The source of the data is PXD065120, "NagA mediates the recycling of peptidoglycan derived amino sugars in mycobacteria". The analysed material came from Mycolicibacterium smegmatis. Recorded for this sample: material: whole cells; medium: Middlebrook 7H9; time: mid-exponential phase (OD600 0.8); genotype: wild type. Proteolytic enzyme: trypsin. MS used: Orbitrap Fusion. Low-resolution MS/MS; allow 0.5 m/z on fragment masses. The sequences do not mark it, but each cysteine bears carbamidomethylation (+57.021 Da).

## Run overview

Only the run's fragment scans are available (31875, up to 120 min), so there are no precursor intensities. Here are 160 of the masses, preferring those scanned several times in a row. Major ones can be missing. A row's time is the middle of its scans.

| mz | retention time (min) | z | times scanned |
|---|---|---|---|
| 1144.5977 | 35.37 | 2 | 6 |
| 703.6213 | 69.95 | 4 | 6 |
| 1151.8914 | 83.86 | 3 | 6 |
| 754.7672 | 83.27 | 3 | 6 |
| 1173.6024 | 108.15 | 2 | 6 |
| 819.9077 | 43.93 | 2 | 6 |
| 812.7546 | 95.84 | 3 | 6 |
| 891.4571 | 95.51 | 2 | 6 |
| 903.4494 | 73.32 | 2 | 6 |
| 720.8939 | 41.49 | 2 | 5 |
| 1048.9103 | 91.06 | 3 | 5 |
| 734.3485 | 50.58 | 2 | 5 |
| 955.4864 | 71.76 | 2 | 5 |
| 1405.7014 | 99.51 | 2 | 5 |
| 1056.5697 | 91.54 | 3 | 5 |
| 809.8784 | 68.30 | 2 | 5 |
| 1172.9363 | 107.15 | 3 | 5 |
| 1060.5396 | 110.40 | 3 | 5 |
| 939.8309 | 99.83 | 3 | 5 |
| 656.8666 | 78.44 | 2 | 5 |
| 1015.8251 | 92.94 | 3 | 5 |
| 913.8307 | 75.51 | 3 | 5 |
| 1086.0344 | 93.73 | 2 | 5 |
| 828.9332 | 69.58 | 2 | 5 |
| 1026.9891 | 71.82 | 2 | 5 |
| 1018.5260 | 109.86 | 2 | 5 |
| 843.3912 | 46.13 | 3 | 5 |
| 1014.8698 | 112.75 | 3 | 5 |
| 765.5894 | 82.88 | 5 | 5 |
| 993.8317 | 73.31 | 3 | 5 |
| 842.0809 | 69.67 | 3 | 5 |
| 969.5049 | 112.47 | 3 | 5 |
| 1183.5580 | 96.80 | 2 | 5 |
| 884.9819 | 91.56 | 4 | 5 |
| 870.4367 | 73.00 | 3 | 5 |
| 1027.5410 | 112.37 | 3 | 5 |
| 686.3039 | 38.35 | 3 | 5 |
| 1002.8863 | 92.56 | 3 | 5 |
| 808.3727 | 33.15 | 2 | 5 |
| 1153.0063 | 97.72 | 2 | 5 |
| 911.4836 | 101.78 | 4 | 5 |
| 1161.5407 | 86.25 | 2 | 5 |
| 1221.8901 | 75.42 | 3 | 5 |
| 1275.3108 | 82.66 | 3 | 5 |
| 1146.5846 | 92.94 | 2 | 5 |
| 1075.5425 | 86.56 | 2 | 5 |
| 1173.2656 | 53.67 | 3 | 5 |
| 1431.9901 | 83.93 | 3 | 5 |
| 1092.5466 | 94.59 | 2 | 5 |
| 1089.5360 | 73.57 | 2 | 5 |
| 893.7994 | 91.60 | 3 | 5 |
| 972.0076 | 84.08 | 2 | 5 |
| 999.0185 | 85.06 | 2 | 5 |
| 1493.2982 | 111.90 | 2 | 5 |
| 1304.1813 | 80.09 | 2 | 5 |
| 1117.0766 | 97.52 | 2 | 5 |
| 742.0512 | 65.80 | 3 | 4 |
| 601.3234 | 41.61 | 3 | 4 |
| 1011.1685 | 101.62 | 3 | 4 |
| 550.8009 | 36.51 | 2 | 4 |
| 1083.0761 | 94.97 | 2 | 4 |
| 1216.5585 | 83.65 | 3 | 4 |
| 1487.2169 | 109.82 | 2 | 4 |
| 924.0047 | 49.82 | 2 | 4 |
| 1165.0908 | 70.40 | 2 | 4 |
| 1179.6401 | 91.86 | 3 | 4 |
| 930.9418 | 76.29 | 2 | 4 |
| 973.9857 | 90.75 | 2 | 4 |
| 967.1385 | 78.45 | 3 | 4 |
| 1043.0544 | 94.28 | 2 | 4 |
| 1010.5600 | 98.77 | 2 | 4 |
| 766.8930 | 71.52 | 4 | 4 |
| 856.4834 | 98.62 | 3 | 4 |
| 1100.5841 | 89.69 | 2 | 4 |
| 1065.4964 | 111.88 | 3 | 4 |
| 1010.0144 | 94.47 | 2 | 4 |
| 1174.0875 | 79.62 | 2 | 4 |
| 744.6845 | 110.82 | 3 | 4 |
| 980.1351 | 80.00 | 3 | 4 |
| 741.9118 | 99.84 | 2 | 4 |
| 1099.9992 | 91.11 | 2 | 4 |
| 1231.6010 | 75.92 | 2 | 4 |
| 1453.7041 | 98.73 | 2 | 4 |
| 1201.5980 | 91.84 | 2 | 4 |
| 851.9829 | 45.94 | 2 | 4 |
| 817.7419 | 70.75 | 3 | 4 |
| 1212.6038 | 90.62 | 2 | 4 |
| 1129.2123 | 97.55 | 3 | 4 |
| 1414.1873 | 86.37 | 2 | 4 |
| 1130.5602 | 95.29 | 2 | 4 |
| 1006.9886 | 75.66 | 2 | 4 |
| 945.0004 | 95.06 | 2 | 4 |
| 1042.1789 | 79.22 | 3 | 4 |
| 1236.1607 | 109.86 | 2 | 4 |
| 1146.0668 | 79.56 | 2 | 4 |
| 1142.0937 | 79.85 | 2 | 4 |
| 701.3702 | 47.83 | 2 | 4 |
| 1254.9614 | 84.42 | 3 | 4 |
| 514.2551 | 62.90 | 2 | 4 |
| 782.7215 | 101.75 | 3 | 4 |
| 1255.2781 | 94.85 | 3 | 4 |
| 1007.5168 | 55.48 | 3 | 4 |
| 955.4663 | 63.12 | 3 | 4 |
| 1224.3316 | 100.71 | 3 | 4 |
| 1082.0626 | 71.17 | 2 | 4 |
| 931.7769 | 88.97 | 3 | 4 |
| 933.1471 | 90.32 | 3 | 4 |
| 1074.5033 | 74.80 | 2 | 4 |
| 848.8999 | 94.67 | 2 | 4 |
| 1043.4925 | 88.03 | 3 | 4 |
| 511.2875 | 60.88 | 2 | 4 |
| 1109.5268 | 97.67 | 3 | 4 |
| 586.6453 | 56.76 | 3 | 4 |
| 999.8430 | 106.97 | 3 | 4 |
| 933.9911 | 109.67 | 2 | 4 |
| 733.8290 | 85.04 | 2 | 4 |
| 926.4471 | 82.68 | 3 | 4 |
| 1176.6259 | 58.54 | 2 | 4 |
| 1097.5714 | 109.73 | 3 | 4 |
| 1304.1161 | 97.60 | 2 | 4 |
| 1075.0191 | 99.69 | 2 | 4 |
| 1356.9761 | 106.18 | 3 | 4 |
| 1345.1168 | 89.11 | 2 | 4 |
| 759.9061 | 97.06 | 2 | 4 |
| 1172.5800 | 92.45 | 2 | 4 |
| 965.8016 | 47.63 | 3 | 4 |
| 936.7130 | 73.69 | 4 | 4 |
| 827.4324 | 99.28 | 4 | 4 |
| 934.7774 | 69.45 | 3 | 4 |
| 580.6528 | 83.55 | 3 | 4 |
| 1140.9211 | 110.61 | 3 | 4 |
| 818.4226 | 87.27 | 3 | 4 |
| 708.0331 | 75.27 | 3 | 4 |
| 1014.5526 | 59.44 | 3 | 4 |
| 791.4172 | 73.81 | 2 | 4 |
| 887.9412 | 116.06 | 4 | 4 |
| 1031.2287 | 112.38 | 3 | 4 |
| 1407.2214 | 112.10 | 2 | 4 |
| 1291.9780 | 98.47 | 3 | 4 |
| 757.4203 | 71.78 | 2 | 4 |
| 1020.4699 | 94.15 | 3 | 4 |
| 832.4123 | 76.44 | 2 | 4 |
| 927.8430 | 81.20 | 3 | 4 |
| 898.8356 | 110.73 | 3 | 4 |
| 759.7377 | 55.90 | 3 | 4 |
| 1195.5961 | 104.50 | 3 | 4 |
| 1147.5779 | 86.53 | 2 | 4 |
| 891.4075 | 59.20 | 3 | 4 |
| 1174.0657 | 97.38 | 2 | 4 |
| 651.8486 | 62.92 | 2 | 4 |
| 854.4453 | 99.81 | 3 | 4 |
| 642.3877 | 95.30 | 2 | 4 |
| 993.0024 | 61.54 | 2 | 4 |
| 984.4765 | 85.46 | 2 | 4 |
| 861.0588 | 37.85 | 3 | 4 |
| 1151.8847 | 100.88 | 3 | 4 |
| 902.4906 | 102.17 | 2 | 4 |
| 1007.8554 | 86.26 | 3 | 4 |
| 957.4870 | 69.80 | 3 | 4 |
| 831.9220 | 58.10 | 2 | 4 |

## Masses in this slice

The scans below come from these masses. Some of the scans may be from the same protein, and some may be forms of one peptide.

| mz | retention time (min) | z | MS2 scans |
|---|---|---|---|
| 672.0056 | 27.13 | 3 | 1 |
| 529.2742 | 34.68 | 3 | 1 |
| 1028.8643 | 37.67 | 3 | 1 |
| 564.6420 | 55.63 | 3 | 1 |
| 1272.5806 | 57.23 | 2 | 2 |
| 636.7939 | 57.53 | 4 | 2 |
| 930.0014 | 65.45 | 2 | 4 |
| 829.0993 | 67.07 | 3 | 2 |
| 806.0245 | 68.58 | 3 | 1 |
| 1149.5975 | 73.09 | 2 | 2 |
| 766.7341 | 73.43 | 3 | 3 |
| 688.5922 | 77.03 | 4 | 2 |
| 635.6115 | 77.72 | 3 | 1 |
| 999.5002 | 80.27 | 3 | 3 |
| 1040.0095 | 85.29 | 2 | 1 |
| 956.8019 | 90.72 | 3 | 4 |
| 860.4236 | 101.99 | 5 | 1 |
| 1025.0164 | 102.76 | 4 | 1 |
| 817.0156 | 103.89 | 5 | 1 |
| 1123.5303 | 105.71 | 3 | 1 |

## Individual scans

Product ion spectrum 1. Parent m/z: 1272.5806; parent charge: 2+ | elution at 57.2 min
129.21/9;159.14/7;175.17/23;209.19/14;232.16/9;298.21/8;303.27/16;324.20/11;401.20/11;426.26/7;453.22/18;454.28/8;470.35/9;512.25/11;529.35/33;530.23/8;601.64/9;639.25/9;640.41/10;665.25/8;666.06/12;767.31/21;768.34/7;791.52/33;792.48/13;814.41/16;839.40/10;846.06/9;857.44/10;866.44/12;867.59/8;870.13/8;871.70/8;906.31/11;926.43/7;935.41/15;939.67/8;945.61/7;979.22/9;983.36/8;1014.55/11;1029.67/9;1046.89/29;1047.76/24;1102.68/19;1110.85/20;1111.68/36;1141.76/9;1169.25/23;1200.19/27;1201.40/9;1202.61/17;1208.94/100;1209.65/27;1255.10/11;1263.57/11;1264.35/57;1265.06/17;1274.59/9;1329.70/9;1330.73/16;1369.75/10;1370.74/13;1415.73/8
Fragment ions: 303.27 -> y2 +RK | 529.35 -> y4 +PE | 814.41 -> y6 +RE | 1014.55 -> y8 +AE | 1329.70 -> y10 +EW | 209.19 -> b2 +AH | 324.20 -> b3 +D | 453.22 -> b4 +E | 639.25 -> b5 +W | 767.31 -> b6 +Q | 866.44 -> b7 +V | 129.21 -> y1-18 | 512.25 -> y4-17 | 640.41 -> y5-18 | 926.43 -> y7-17 | 935.41 -> b8-18 | 1263.57 -> parent-18^2 | 159.14 -> Imm-W | 530.23 -> y4 iso1 | 768.34 -> b6 iso1 | 867.59 -> b7 iso1
Peptide: AHDEWQVSFDEWAEREPERK, firm, 99%
Source protein: Transketolase (tkt, A0QWY0)

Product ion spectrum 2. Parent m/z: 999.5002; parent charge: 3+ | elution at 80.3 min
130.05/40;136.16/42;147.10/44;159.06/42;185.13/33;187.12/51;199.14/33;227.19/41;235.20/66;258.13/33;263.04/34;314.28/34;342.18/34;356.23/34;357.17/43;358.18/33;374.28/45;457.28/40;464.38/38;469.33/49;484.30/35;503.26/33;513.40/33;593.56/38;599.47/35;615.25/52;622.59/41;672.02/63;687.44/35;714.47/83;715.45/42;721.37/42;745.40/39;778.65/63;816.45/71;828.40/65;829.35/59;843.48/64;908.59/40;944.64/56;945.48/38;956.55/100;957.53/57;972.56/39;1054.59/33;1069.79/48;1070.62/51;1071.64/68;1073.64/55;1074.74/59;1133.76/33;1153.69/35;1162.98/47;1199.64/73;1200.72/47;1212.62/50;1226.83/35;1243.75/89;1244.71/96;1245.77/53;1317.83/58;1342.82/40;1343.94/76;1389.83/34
Fragment ions: 147.10 -> y1 +K | 374.28 -> y3 +AR | 503.26 -> y4 +E | 745.40 -> y6 +LE | 816.45 -> y7 +A | 944.64 -> y8 +Q | 1073.64 -> y9 +E | 1243.75 -> y11 +GI | 1342.82 -> y12 +V | 235.20 -> b2 +AY | 615.25 -> b5 +GWH | 714.47 -> b6 +V | 1070.62 -> b9 +QEV | 721.37 -> b13^2 or y13^2 | 778.65 -> y14^2 or b14^2 | 136.16 -> Imm-Y | 159.06 -> Imm-W | 715.45 -> b6 iso1 | 945.48 -> y8 iso1
Peptide: AYGWHVQEVQGGENVVGIEQALEEARK, firm, 99%
Source protein: Transketolase (tkt, A0QWY0)

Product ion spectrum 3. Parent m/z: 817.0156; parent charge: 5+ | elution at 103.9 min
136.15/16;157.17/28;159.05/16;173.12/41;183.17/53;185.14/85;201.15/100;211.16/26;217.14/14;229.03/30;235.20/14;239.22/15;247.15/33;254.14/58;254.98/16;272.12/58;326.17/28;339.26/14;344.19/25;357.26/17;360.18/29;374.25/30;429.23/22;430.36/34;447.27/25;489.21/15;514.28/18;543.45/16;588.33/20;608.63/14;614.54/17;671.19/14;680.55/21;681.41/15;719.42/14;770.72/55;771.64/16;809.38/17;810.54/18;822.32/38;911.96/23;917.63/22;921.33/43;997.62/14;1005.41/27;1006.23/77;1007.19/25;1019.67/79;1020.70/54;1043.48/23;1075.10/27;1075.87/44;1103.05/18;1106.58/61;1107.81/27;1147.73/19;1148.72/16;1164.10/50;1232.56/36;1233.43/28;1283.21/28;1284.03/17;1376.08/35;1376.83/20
Fragment ions: 430.36 -> y4 | 543.45 -> y5 +L | 680.55 -> y6 +H | 809.38 -> y7 +E | 1019.67 -> y9 +PI | 1147.73 -> y10 +Q | 770.72 -> y14^2 | 1006.23 -> y19^2 | 671.19 -> y19^3 | 1376.08 -> y25^2 | 917.63 -> y25^3 | 1075.10 -> y29^3 | 185.14 -> b2 +LA | 272.12 -> b3 +S | 254.14 -> b3-18 | 357.26 -> a4 | 157.17 -> a2 or y1-18 | 1232.56 -> b11 or y23^2 | 136.15 -> Imm-Y | 159.05 -> Imm-W | 1020.70 -> y9 iso1 | 1148.72 -> y10 iso1
Peptide: LASLMDIDPIYVWTHDSIGLGEDGPTHQPIEHLAALR, good, 90%
Source protein: Transketolase (tkt, A0QWY0)

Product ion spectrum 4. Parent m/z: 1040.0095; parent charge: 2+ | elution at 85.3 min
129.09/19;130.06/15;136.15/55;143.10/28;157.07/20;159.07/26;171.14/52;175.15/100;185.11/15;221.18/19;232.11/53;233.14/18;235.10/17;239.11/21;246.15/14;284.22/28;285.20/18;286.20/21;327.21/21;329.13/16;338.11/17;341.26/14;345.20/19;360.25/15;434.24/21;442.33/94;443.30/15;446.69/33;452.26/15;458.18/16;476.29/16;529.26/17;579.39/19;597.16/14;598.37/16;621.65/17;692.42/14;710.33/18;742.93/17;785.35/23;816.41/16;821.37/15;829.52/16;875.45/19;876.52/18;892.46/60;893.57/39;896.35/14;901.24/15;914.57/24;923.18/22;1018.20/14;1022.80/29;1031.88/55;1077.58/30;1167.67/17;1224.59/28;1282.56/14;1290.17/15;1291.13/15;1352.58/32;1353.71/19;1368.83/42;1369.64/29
Fragment ions: 175.15 -> y1 +R | 345.20 -> y3 +AV | 442.33 -> y4 +P | 598.37 -> y5 +R | 892.46 -> y7 +YM | 621.65 -> y10^2 +FSD | 923.18 -> y16^2 | 235.10 -> b2 +AY | 597.16 -> b6 | 710.33 -> b7 +L | 157.07 -> y1-18 | 327.21 -> y3-18 | 875.45 -> y7-17 | 1224.59 -> y10-17 | 579.39 -> b6-18 | 692.42 -> b7-18 | 821.37 -> b8-17 | 1031.88 -> parent-17^2 | 136.15 -> Imm-Y | 443.30 -> y4 iso1 | 893.57 -> y7 iso1
Peptide: AYGGTFLQFSDYMRPAVR, firm, 99%
Source protein: Transketolase (tkt, A0QWY0)

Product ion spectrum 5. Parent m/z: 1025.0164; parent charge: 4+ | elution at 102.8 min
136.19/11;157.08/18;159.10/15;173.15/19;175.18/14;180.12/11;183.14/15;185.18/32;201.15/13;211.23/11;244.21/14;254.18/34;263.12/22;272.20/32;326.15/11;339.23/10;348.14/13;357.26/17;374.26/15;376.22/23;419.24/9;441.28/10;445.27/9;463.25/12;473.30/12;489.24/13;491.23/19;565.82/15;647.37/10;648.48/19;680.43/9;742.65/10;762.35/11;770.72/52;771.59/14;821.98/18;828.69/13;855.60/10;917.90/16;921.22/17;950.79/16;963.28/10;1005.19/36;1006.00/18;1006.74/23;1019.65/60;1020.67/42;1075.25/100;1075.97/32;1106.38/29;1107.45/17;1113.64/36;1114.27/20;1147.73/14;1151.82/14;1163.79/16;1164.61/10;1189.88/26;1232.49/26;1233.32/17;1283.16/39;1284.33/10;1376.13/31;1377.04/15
Relative to scan 3, this peptide measures about 15.99 Da heavier. Recurring here: scan 3's b3, y6, y9, y10, y14^2, y25^2, y25^3 and y29^3.
Fragment ions: 175.18 -> y1 +R | 180.12 -> y3^2 +AL | 680.43 -> y6 +HLA | 1019.65 -> y9 +PIE | 1147.73 -> y10 +Q | 770.72 -> y14^2 | 921.22 -> y17^2 +GED | 1106.38 -> y21^2 | 1163.79 -> y22^2 +D | 821.98 -> y23^3 +H | 855.60 -> y24^3 +T | 1376.13 -> y25^2 +W | 917.90 -> y25^3 | 950.79 -> y26^3 +V | 1005.19 -> y27^3 +Y | 1075.25 -> y29^3 +PI | 1113.64 -> y30^3 +D | 185.18 -> b2 +LA | 272.20 -> b3 +S | 647.37 -> b6 +LM[Oxidation]D | 254.18 -> b3-18 | 244.21 -> a3 | 357.26 -> a4 | 157.08 -> a2 or y1-18 | 1232.49 -> y23^2 or y33-18^3 | 136.19 -> Imm-Y | 159.10 -> Imm-W | 1020.67 -> y9 iso1
Peptide: LASLM[Oxidation]DIDPIYVWTHDSIGLGEDGPTHQPIEHLAALR, firm, 99%
Source protein: Transketolase (tkt, A0QWY0)

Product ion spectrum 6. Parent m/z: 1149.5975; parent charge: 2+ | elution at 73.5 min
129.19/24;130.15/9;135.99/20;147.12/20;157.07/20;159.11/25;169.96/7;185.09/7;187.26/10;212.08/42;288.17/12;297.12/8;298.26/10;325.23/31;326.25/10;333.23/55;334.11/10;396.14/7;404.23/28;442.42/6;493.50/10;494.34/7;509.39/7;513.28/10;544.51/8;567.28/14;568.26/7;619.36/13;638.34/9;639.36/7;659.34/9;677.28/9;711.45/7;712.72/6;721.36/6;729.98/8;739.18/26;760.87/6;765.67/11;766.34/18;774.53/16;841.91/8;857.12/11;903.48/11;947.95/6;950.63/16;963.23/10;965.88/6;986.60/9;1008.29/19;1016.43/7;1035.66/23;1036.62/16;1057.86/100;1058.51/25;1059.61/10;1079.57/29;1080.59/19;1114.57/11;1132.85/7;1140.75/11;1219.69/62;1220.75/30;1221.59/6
Fragment ions: 147.12 -> y1 +K | 333.23 -> y2 +W | 404.23 -> y3 +A | 567.28 -> y4 +Y | 638.34 -> y5 +A | 1079.57 -> y9 | 1057.86 -> y19^2 | 1114.57 -> y20^2 +I | 185.09 -> b2 +AI | 396.14 -> b4 +PN | 509.39 -> b5 +L | 950.63 -> b9 | 1219.69 -> b12 +PGD | 947.95 -> b18^2 | 129.19 -> y1-18 | 721.36 -> y6-18 | 157.07 -> a2 | 1140.75 -> parent-18^2 | 135.99 -> Imm-Y | 159.11 -> Imm-W | 568.26 -> y4 iso1 | 1080.59 -> y9 iso1 | 1220.75 -> b12 iso1
Peptide: AIPNLSVVRPGDPNETAYAWK, firm, 99%
Source protein: Transketolase (tkt, A0QWY0)

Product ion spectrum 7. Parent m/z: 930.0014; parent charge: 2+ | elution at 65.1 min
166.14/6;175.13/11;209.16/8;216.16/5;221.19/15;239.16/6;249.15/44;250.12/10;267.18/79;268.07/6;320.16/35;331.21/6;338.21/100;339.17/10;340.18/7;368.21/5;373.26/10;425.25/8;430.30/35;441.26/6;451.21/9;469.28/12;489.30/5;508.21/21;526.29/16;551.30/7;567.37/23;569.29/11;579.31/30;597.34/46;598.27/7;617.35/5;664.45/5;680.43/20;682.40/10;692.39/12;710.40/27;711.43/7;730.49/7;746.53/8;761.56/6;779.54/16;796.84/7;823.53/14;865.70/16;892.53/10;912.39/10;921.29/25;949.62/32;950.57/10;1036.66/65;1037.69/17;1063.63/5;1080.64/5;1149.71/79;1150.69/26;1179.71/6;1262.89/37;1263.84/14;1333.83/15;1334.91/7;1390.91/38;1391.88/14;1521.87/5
Fragment ions: 175.13 -> y1 +R | 373.26 -> y3 +PT | 430.30 -> y4 +G | 567.37 -> y5 +H | 680.43 -> y6 +L | 779.54 -> y7 +V | 949.62 -> y9 +GI | 1036.66 -> y10 +S | 1149.71 -> y11 +L | 1262.89 -> y12 +I | 1333.83 -> y13 +A | 1390.91 -> y14 +G | 1521.87 -> y15 +M | 865.70 -> y17^2 +HA | 267.18 -> b2 +EH | 338.21 -> b3 +A | 469.28 -> b4 +M | 526.29 -> b5 +G | 597.34 -> b6 +A | 710.40 -> b7 +I | 823.53 -> b8 +L | 1080.64 -> b11 +SGI | 1179.71 -> b12 +V | 249.15 -> b2-18 | 320.16 -> b3-18 | 451.21 -> b4-18 | 508.21 -> b5-18 | 579.31 -> b6-18 | 692.39 -> b7-18 | 1063.63 -> b11-17 | 239.16 -> a2 | 441.26 -> a4 | 569.29 -> a6 | 682.40 -> a7 | 892.53 -> y8 or b9-18 | 921.29 -> parent-18^2 | 598.27 -> b6 iso1 | 711.43 -> b7 iso1 | 950.57 -> y9 iso1 | 1037.69 -> y10 iso1 | 1150.69 -> y11 iso1 | 1263.84 -> y12 iso1 | 1334.91 -> y13 iso1 | 1391.88 -> y14 iso1
Peptide: EHAMGAILSGIVLHGPTR, firm, 99%
Source protein: Transketolase (tkt, A0QWY0)

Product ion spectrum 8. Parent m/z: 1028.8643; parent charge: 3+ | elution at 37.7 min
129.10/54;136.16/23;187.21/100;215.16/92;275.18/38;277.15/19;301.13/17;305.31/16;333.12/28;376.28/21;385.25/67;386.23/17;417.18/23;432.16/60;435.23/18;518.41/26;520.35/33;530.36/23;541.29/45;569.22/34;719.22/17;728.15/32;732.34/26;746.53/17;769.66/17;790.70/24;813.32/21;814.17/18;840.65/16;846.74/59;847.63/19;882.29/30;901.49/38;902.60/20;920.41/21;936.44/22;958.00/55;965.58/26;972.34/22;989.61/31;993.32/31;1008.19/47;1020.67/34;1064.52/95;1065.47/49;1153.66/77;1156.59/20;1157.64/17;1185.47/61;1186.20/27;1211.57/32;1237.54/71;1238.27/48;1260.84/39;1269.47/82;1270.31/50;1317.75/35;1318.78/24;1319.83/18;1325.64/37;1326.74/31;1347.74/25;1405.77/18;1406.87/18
Fragment ions: 275.18 -> y2 +KK | 376.28 -> y3 +T | 518.41 -> y5 +AA | 746.53 -> y7 +EV | 989.61 -> y10 +GAD | 1260.84 -> y13 +SAL | 1317.75 -> y14 +G | 728.15 -> y15^2 +H | 1185.47 -> y24^2 | 790.70 -> y24^3 | 1269.47 -> y26^2 +PA | 846.74 -> y26^3 | 215.16 -> b2 +TI | 385.25 -> b4 +IG | 1405.77 -> b29^2 | 129.10 -> y1-18 | 1156.59 -> y12-17 | 530.36 -> b5-18 | 187.21 -> a2 | 136.16 -> Imm-Y | 386.23 -> b4 iso1 | 1157.64 -> y12-17 iso1 | 1318.78 -> y14 iso1
Peptide: TIIGYPAPNKM[Oxidation]NTGGVHGSALGADEVAATKK, good, 90%
Source protein: Transketolase (tkt, A0QWY0)

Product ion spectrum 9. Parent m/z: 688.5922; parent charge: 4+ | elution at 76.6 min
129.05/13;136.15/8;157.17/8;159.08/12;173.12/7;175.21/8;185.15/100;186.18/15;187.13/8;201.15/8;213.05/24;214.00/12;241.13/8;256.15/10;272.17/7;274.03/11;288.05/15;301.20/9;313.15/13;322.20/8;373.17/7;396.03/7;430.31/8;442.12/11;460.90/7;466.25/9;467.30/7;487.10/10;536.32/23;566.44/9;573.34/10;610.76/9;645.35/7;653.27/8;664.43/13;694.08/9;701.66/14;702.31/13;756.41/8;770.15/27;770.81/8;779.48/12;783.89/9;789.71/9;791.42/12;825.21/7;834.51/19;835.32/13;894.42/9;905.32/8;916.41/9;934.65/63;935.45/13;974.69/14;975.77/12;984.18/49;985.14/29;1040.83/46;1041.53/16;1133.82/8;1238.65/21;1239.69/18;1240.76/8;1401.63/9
Fragment ions: 175.21 -> y1 +R | 322.20 -> y2 +F | 536.32 -> y4 +TL | 664.43 -> y5 +K | 779.48 -> y6 +D | 894.42 -> y7 +D | 1238.65 -> y11 | 1401.63 -> y12 +Y | 701.66 -> y12^2 | 770.15 -> y13^2 +H | 834.51 -> y14^2 +E | 934.65 -> y16^2 +SI | 984.18 -> y17^2 +V | 1040.83 -> y18^2 +I | 694.08 -> y18^3 | 1133.82 -> y20^2 +GE | 756.41 -> y20^3 | 213.05 -> b2 +LV | 272.17 -> b6^2 | 157.17 -> y1-18 | 185.15 -> a2 | 136.15 -> Imm-Y | 1239.69 -> y11 iso1
Peptide: LVGDTGEIVSIEHYGESADDKTLFR, firm, 99%
Source protein: Transketolase (tkt, A0QWY0)

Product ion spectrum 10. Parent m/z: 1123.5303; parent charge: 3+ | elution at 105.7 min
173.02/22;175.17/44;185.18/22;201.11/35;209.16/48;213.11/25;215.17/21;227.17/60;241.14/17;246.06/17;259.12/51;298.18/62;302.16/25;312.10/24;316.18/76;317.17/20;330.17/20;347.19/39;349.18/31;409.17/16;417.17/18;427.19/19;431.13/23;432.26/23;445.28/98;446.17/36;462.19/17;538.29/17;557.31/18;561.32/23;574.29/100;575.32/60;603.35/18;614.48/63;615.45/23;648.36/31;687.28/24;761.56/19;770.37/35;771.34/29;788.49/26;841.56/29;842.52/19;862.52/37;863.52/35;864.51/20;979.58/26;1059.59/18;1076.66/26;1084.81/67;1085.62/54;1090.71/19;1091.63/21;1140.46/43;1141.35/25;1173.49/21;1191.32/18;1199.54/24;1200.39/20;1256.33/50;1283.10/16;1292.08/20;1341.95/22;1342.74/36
Fragment ions: 175.17 -> y1 +R | 246.06 -> y2 +A | 347.19 -> y3 +T | 462.19 -> y4 +D | 561.32 -> y5 +V | 648.36 -> y6 +S | 761.56 -> y7 +L | 862.52 -> y8 +T | 1090.71 -> y10 +LD | 603.35 -> y11^2 +D | 1084.81 -> y19^2 | 1199.54 -> y21^2 +TQ | 1341.95 -> y24^2 +TAL | 316.18 -> b3 +[Acetyl]-TTA | 445.28 -> b4 +E | 574.29 -> b5 +E | 687.28 -> b6 +I | 788.49 -> b7 +T | 1140.46 -> b20^2 | 330.17 -> y3-17 | 227.17 -> b2-18 | 298.18 -> b3-18 | 427.19 -> b4-18 | 770.37 -> b7-18 | 446.17 -> b4 iso1
Peptide: [Acetyl]-TTAEEITALTQPNHPDDWTDLDTLSVDTAR, firm, 99%
Source protein: Transketolase (tkt, A0QWY0)

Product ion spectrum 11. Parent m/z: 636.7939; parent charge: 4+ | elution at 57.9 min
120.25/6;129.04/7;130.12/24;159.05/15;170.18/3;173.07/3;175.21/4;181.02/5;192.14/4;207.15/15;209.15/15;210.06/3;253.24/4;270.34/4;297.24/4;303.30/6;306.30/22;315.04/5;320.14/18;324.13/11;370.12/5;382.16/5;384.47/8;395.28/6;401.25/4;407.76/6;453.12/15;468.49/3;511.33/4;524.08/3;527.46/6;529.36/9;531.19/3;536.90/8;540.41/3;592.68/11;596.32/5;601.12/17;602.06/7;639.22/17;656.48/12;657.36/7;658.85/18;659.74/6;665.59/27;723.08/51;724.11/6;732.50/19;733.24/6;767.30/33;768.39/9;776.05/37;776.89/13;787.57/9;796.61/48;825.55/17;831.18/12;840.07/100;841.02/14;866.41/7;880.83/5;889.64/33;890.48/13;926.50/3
Same neutral mass as scan 1, at another charge. The peaks in common include that scan's b2, b3, b4, b5, b6, b7, y2 and y4.
Fragment ions: 303.30 -> y2 +RK | 529.36 -> y4 +PE | 407.76 -> y6^2 +RE | 601.12 -> y9^2 +WAE | 665.59 -> y10^2 +E | 723.08 -> y11^2 +D | 796.61 -> y12^2 +F | 840.07 -> y13^2 +S | 889.64 -> y14^2 +V | 209.15 -> b2 +AH | 324.13 -> b3 +D | 453.12 -> b4 +E | 639.22 -> b5 +W | 320.14 -> b5^2 | 767.30 -> b6 +Q | 384.47 -> b6^2 | 866.41 -> b7 +V | 129.04 -> y1-18 | 130.12 -> y1-17 | 511.33 -> y4-18 | 926.50 -> y7-17 | 656.48 -> y10-18^2 | 787.57 -> y12-18^2 | 181.02 -> a2 | 120.25 -> Imm-F | 159.05 -> Imm-W | 768.39 -> b6 iso1
Peptide: AHDEWQVSFDEWAEREPERK, firm, 99%
Source protein: Transketolase (tkt, A0QWY0)

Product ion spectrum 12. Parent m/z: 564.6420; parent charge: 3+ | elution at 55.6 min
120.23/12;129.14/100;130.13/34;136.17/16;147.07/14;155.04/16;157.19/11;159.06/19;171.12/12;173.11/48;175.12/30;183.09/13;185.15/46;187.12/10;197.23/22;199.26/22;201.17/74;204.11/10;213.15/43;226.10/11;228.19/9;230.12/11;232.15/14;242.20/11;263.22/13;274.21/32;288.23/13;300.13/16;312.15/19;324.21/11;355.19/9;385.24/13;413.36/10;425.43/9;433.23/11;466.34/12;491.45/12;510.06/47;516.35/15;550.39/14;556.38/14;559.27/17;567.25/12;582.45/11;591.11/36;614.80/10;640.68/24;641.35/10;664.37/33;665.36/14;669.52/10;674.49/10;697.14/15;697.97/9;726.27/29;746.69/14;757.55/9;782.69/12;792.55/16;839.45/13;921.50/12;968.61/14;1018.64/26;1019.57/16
Fragment ions: 175.12 -> y1 +R | 274.21 -> y2 +V | 550.39 -> y4 +FE | 664.37 -> y5 +N | 792.55 -> y6 +K | 921.50 -> y7 +E | 1018.64 -> y8 +P | 510.06 -> y8^2 | 567.25 -> y9^2 +D | 669.52 -> y11^2 +GF | 726.27 -> y12^2 +L | 782.69 -> y13^2 +I | 242.20 -> b2 +KI | 355.19 -> b3 +L | 674.49 -> b6 +GFD | 157.19 -> y1-18 | 385.24 -> y3-18 | 120.23 -> Imm-F | 665.36 -> y5 iso1 | 1019.57 -> y8 iso1
Peptide: KILGFDPEKNFEVR, firm, 99%
Source protein: Transketolase (tkt, A0QWY0)

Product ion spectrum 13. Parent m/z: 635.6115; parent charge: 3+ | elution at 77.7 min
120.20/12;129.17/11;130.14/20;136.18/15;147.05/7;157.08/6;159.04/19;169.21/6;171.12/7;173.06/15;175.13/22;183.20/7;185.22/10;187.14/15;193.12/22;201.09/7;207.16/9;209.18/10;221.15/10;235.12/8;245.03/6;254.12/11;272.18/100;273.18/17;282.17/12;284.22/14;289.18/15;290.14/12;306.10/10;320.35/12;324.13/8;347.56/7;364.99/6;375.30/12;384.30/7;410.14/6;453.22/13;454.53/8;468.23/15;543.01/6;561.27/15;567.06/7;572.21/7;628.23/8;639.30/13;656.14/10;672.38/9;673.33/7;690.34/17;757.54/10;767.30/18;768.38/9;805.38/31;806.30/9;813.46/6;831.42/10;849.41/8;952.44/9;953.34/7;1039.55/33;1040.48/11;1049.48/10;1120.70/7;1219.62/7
Compared with scan 11, this peptide measures about 639.33 Da lighter. The peaks in common include that scan's b2, b3, b4, b5, b5^2, b6 and b6^2.
Fragment ions: 175.13 -> y1 +R | 375.30 -> y3 +AE | 561.27 -> y4 +W | 690.34 -> y5 +E | 805.38 -> y6 +D | 952.44 -> y7 +F | 1039.55 -> y8 +S | 209.18 -> b2 +AH | 324.13 -> b3 +D | 453.22 -> b4 +E | 639.30 -> b5 +W | 320.35 -> b5^2 | 767.30 -> b6 +Q | 384.30 -> b6^2 | 157.08 -> y1-18 | 672.38 -> y5-18 | 306.10 -> b3-18 | 120.20 -> Imm-F | 159.04 -> Imm-W | 768.38 -> b6 iso1 | 806.30 -> y6 iso1 | 1040.48 -> y8 iso1
Peptide: AHDEWQVSFDEWAER, firm, 99%
Source protein: Transketolase (tkt, A0QWY0)

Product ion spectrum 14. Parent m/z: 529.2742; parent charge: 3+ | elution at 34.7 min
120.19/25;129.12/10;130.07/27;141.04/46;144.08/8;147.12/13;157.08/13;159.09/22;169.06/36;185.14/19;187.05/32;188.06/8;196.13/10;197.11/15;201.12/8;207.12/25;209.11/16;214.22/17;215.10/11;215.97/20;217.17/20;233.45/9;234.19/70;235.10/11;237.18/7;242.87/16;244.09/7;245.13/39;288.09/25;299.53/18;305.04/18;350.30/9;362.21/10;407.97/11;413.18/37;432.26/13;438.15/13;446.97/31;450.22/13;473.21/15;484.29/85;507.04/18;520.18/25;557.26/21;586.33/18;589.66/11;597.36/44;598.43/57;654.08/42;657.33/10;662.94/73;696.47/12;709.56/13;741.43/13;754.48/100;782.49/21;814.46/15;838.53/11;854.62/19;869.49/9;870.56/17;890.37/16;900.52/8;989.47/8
Fragment ions: 413.18 -> y3 +HTR | 207.12 -> y3^2 | 484.29 -> y4 +A | 242.87 -> y4^2 | 597.36 -> y5 +I | 696.47 -> y6 +V | 598.43 -> y10^2 | 662.94 -> y11^2 +E | 890.37 -> b7 | 989.47 -> b8 +V | 157.08 -> y1-18 | 245.13 -> b2-17 | 473.21 -> b4-17 | 234.19 -> a2 | 120.19 -> Imm-F
Peptide: NFEVRDEVIAHTR, firm, 99%
Source protein: Transketolase (tkt, A0QWY0)

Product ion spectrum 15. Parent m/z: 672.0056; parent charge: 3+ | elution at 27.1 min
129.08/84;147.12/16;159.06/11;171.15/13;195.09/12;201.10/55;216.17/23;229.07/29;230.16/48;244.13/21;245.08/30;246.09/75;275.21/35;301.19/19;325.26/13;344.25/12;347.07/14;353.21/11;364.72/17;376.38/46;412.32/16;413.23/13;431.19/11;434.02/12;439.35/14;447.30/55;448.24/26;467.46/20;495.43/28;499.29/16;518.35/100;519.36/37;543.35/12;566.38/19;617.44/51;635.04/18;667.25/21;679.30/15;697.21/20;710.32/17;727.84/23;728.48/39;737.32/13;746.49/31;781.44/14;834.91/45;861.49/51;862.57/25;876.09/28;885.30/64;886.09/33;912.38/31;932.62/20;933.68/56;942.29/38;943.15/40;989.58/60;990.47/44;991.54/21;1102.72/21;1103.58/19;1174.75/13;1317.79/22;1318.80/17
Compared with scan 8, the neutral mass is about 1070.58 Da lighter. Recurring here: that scan's y2, y3, y5, y7, y10, y14 and y15^2.
Fragment ions: 147.12 -> y1 +K | 275.21 -> y2 +K | 376.38 -> y3 +T | 447.30 -> y4 +A | 518.35 -> y5 +A | 617.44 -> y6 +V | 746.49 -> y7 +E | 861.49 -> y8 +D | 431.19 -> y8^2 | 932.62 -> y9 +A | 989.58 -> y10 +G | 495.43 -> y10^2 | 1102.72 -> y11 +L | 1317.79 -> y14 +GSA | 727.84 -> y15^2 +H | 834.91 -> y18^2 +GGV | 885.30 -> y19^2 +T | 942.29 -> y20^2 +N | 246.09 -> b2 +MN | 347.07 -> b3 +T | 697.21 -> b7 | 912.38 -> b10 +GSA | 635.04 -> b14^2 | 129.08 -> y1-18 | 876.09 -> y19-18^2 | 229.07 -> b2-17 | 679.30 -> b7-18 | 737.32 -> b8-17 | 519.36 -> y5 iso1 | 862.57 -> y8 iso1 | 990.47 -> y10 iso1 | 1318.80 -> y14 iso1
Peptide: MNTGGVHGSALGADEVAATKK, firm, 99%
Source protein: Transketolase (tkt, A0QWY0)

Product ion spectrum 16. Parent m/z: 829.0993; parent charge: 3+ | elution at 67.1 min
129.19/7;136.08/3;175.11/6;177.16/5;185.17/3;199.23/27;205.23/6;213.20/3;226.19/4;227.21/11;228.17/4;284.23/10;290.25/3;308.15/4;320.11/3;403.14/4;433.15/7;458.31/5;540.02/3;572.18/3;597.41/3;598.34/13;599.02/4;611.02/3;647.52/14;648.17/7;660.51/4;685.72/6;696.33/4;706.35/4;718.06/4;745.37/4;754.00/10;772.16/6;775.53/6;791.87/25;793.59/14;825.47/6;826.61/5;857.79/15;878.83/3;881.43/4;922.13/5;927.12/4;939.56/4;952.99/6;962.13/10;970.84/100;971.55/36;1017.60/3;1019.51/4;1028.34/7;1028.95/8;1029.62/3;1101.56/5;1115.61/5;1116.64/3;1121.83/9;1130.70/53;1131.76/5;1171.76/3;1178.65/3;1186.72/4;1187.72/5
Relative to scan 14, the neutral mass is about 899.48 Da heavier. Recurring here: that scan's y5, y6 and y10^2.
Fragment ions: 175.11 -> y1 +R | 597.41 -> y5 | 696.33 -> y6 +V | 825.47 -> y7 +E | 598.34 -> y10^2 +VRD | 793.59 -> y13^2 +NFE | 857.79 -> y14^2 +K | 922.13 -> y15^2 +E | 970.84 -> y16^2 +P | 647.52 -> y16^3 | 1101.56 -> y18^2 +FD | 754.00 -> y19^3 +G | 1186.72 -> y20^2 +L | 791.87 -> y20^3 | 227.21 -> b2 +IL | 284.23 -> b3 +G | 199.23 -> a2
Peptide: ILGFDPEKNFEVRDEVIAHTR, firm, 99%
Source protein: Transketolase (tkt, A0QWY0)

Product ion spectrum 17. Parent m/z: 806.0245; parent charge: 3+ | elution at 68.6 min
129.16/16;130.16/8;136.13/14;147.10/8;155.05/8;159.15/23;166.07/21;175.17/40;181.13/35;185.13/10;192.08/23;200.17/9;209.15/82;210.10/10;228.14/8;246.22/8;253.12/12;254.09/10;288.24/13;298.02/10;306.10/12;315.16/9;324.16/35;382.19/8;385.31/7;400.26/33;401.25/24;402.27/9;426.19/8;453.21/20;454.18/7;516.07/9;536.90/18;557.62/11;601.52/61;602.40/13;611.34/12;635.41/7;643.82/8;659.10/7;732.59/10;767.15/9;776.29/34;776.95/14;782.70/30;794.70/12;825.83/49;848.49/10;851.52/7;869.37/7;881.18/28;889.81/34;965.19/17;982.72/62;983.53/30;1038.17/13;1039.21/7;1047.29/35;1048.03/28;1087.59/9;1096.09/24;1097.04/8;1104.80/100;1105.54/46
Relative to scan 11, the neutral mass is about 128.09 Da lighter. The peaks in common include that scan's b2, b3 and b4. Moved by the same mass, divided by the ion's charge: scan 11's y2 to 175.17 (y1 here), y4 to 401.25 (y3 here), y9^2 to 536.90 (y8^2 here), y10^2 to 601.52 (y9^2 here), y11^2 to 659.10 (y10^2 here).
Fragment ions: 175.17 -> y1 +R | 401.25 -> y3 +PE | 536.90 -> y8^2 | 601.52 -> y9^2 +E | 659.10 -> y10^2 +D | 732.59 -> y11^2 +F | 776.29 -> y12^2 +S | 825.83 -> y13^2 +V | 889.81 -> y14^2 +Q | 982.72 -> y15^2 +W | 1047.29 -> y16^2 +E | 1104.80 -> y17^2 +D | 782.70 -> y18^3 +H | 209.15 -> b2 +AH | 324.16 -> b3 +D | 453.21 -> b4 +E | 869.37 -> y7-17 | 1038.17 -> y16-18^2 | 306.10 -> b3-18 | 848.49 -> b7-18 | 1048.03 -> b17-18^2 | 181.13 -> a2 | 611.34 -> a5 | 159.15 -> Imm-W | 402.27 -> y3 iso1 | 454.18 -> b4 iso1
Peptide: AHDEWQVSFDEWAEREPER, firm, 99%
Source protein: Transketolase (tkt, A0QWY0)

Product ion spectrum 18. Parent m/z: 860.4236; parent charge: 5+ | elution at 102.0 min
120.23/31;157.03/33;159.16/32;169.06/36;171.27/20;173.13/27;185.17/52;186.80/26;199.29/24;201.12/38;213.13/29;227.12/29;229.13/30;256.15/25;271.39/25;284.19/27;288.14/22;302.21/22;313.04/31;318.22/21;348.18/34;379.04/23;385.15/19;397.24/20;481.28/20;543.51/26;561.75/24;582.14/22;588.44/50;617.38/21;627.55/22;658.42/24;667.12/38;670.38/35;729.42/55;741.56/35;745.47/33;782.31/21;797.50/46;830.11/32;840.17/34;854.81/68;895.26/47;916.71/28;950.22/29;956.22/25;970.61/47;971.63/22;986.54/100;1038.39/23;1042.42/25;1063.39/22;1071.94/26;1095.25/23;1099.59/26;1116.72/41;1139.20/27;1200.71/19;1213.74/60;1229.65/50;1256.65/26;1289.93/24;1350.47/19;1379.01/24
Fragment ions: 588.44 -> y6 | 1256.65 -> y23^2 | 1139.20 -> y31^3 | 213.13 -> b2 +LV | 385.15 -> b4 +GD | 1213.74 -> b12 | 157.03 -> y1-18 | 185.17 -> a2 | 543.51 -> y11^2 or b6 | 120.23 -> Imm-F
Peptide: LVGDTGEIVSIEHYGESADDKTLFREFGFTPEAVAAAAER, good, 90%
Source protein: Transketolase (tkt, A0QWY0)

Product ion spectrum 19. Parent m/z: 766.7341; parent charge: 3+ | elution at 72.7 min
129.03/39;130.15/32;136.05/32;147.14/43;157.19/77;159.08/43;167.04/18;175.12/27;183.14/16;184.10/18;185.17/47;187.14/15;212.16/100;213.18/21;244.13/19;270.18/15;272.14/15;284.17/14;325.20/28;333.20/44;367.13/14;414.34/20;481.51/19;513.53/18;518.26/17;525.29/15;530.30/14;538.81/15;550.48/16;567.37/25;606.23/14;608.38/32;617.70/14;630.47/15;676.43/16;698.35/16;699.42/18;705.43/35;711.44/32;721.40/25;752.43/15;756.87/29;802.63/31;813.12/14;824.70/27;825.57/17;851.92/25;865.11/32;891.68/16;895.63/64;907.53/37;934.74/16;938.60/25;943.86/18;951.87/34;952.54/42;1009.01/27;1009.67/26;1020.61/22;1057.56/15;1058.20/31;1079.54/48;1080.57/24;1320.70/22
Same neutral mass as scan 6, in a different charge state. Shared peaks include scan 6's b2, y1, y2, y4, y9 and y19^2.
Fragment ions: 147.14 -> y1 +K | 333.20 -> y2 +W | 567.37 -> y4 +YA | 284.17 -> y4^2 | 1079.54 -> y9 | 802.63 -> y14^2 | 851.92 -> y15^2 +V | 895.63 -> y16^2 +S | 951.87 -> y17^2 +L | 1009.01 -> y18^2 +N | 1057.56 -> y19^2 +P | 705.43 -> y19^3 | 185.17 -> b2 +AI | 129.03 -> y1-18 | 721.40 -> y6-18 | 157.19 -> a2 | 167.04 -> b2-18 or y2^2 | 136.05 -> Imm-Y | 159.08 -> Imm-W | 1080.57 -> y9 iso1
Peptide: AIPNLSVVRPGDPNETAYAWK, firm, 99%
Source protein: Transketolase (tkt, A0QWY0)

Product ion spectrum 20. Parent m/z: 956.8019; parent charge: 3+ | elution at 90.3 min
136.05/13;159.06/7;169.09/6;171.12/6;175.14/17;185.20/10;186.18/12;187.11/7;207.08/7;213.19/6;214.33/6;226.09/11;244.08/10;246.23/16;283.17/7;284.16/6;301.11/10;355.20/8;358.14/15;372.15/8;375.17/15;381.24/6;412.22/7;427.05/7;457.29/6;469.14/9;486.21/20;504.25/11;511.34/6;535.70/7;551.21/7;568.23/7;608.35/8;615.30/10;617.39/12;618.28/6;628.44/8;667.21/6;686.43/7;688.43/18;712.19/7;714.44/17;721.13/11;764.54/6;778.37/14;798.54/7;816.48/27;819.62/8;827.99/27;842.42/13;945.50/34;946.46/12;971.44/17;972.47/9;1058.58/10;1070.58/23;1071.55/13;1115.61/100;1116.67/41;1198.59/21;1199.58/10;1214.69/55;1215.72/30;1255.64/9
Compared with scan 2, the neutral mass is about 128.09 Da lighter. The peaks in common include scan 2's b5 and b9. Shifted by that mass: that scan's y3 to 246.23 (y2 here), y4 to 375.17 (y3 here), y6 to 617.39 (y5 here), y7 to 688.43 (y6 here), y8 to 816.48 (y7 here).
Fragment ions: 175.14 -> y1 +R | 246.23 -> y2 +A | 375.17 -> y3 +E | 504.25 -> y4 +E | 617.39 -> y5 +L | 688.43 -> y6 +A | 816.48 -> y7 +Q | 945.50 -> y8 +E | 1058.58 -> y9 +I | 1115.61 -> y10 +G | 1214.69 -> y11 +V | 615.30 -> b5 | 842.42 -> b7 +VQ | 971.44 -> b8 +E | 1070.58 -> b9 +V | 1198.59 -> b10 +Q | 1255.64 -> b11 +G | 628.44 -> b11^2 | 778.37 -> b14^2 +GEN | 827.99 -> b15^2 +V | 207.08 -> a2 | 686.43 -> a6 | 358.14 -> y3-17 or b6^2 | 486.21 -> b8^2 or y4-18 | 714.44 -> b6 or y13^2 | 136.05 -> Imm-Y | 159.06 -> Imm-W | 618.28 -> y5 iso1 | 946.46 -> y8 iso1 | 972.47 -> b8 iso1 | 1071.55 -> b9 iso1 | 1116.67 -> y10 iso1 | 1199.58 -> b10 iso1 | 1215.72 -> y11 iso1
Peptide: AYGWHVQEVQGGENVVGIEQALEEAR, firm, 99%
Source protein: Transketolase (tkt, A0QWY0)

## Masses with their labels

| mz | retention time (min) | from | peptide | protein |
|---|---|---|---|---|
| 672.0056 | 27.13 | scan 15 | MNTGGVHGSALGADEVAATKK | tkt |
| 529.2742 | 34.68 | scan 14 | NFEVRDEVIAHTR | tkt |
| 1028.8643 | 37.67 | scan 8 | TIIGYPAPNKM[Oxidation]NTGGVHGSALGADEVAATKK | tkt |
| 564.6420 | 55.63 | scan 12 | KILGFDPEKNFEVR | tkt |
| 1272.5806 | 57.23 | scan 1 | AHDEWQVSFDEWAEREPERK | tkt |
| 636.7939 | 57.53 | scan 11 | AHDEWQVSFDEWAEREPERK | tkt |
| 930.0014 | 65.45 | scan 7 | EHAMGAILSGIVLHGPTR | tkt |
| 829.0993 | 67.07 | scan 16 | ILGFDPEKNFEVRDEVIAHTR | tkt |
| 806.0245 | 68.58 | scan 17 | AHDEWQVSFDEWAEREPER | tkt |
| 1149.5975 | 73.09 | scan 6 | AIPNLSVVRPGDPNETAYAWK | tkt |
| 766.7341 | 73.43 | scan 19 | AIPNLSVVRPGDPNETAYAWK | tkt |
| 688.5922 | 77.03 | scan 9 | LVGDTGEIVSIEHYGESADDKTLFR | tkt |
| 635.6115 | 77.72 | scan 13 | AHDEWQVSFDEWAER | tkt |
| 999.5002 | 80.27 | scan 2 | AYGWHVQEVQGGENVVGIEQALEEARK | tkt |
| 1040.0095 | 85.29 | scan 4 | AYGGTFLQFSDYMRPAVR | tkt |
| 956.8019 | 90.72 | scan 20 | AYGWHVQEVQGGENVVGIEQALEEAR | tkt |
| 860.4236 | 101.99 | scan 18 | LVGDTGEIVSIEHYGESADDKTLFREFGFTPEAVAAAAER | tkt |
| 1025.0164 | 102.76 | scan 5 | LASLM[Oxidation]DIDPIYVWTHDSIGLGEDGPTHQPIEHLAALR | tkt |
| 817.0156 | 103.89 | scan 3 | LASLMDIDPIYVWTHDSIGLGEDGPTHQPIEHLAALR | tkt |
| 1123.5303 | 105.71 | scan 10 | [Acetyl]-TTAEEITALTQPNHPDDWTDLDTLSVDTAR | tkt |

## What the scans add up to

- Scans 1, 2, 3, 4, 5, 6, 7, 8, 9, 10, 11, 12, 13, 14, 15, 16, 17, 18, 19 and 20: 17 peptides of Transketolase (tkt, A0QWY0). These scans cover residues 2-31, 229-255, 267-318, 327-346, 441-534 and 653-692 of its 696 residues.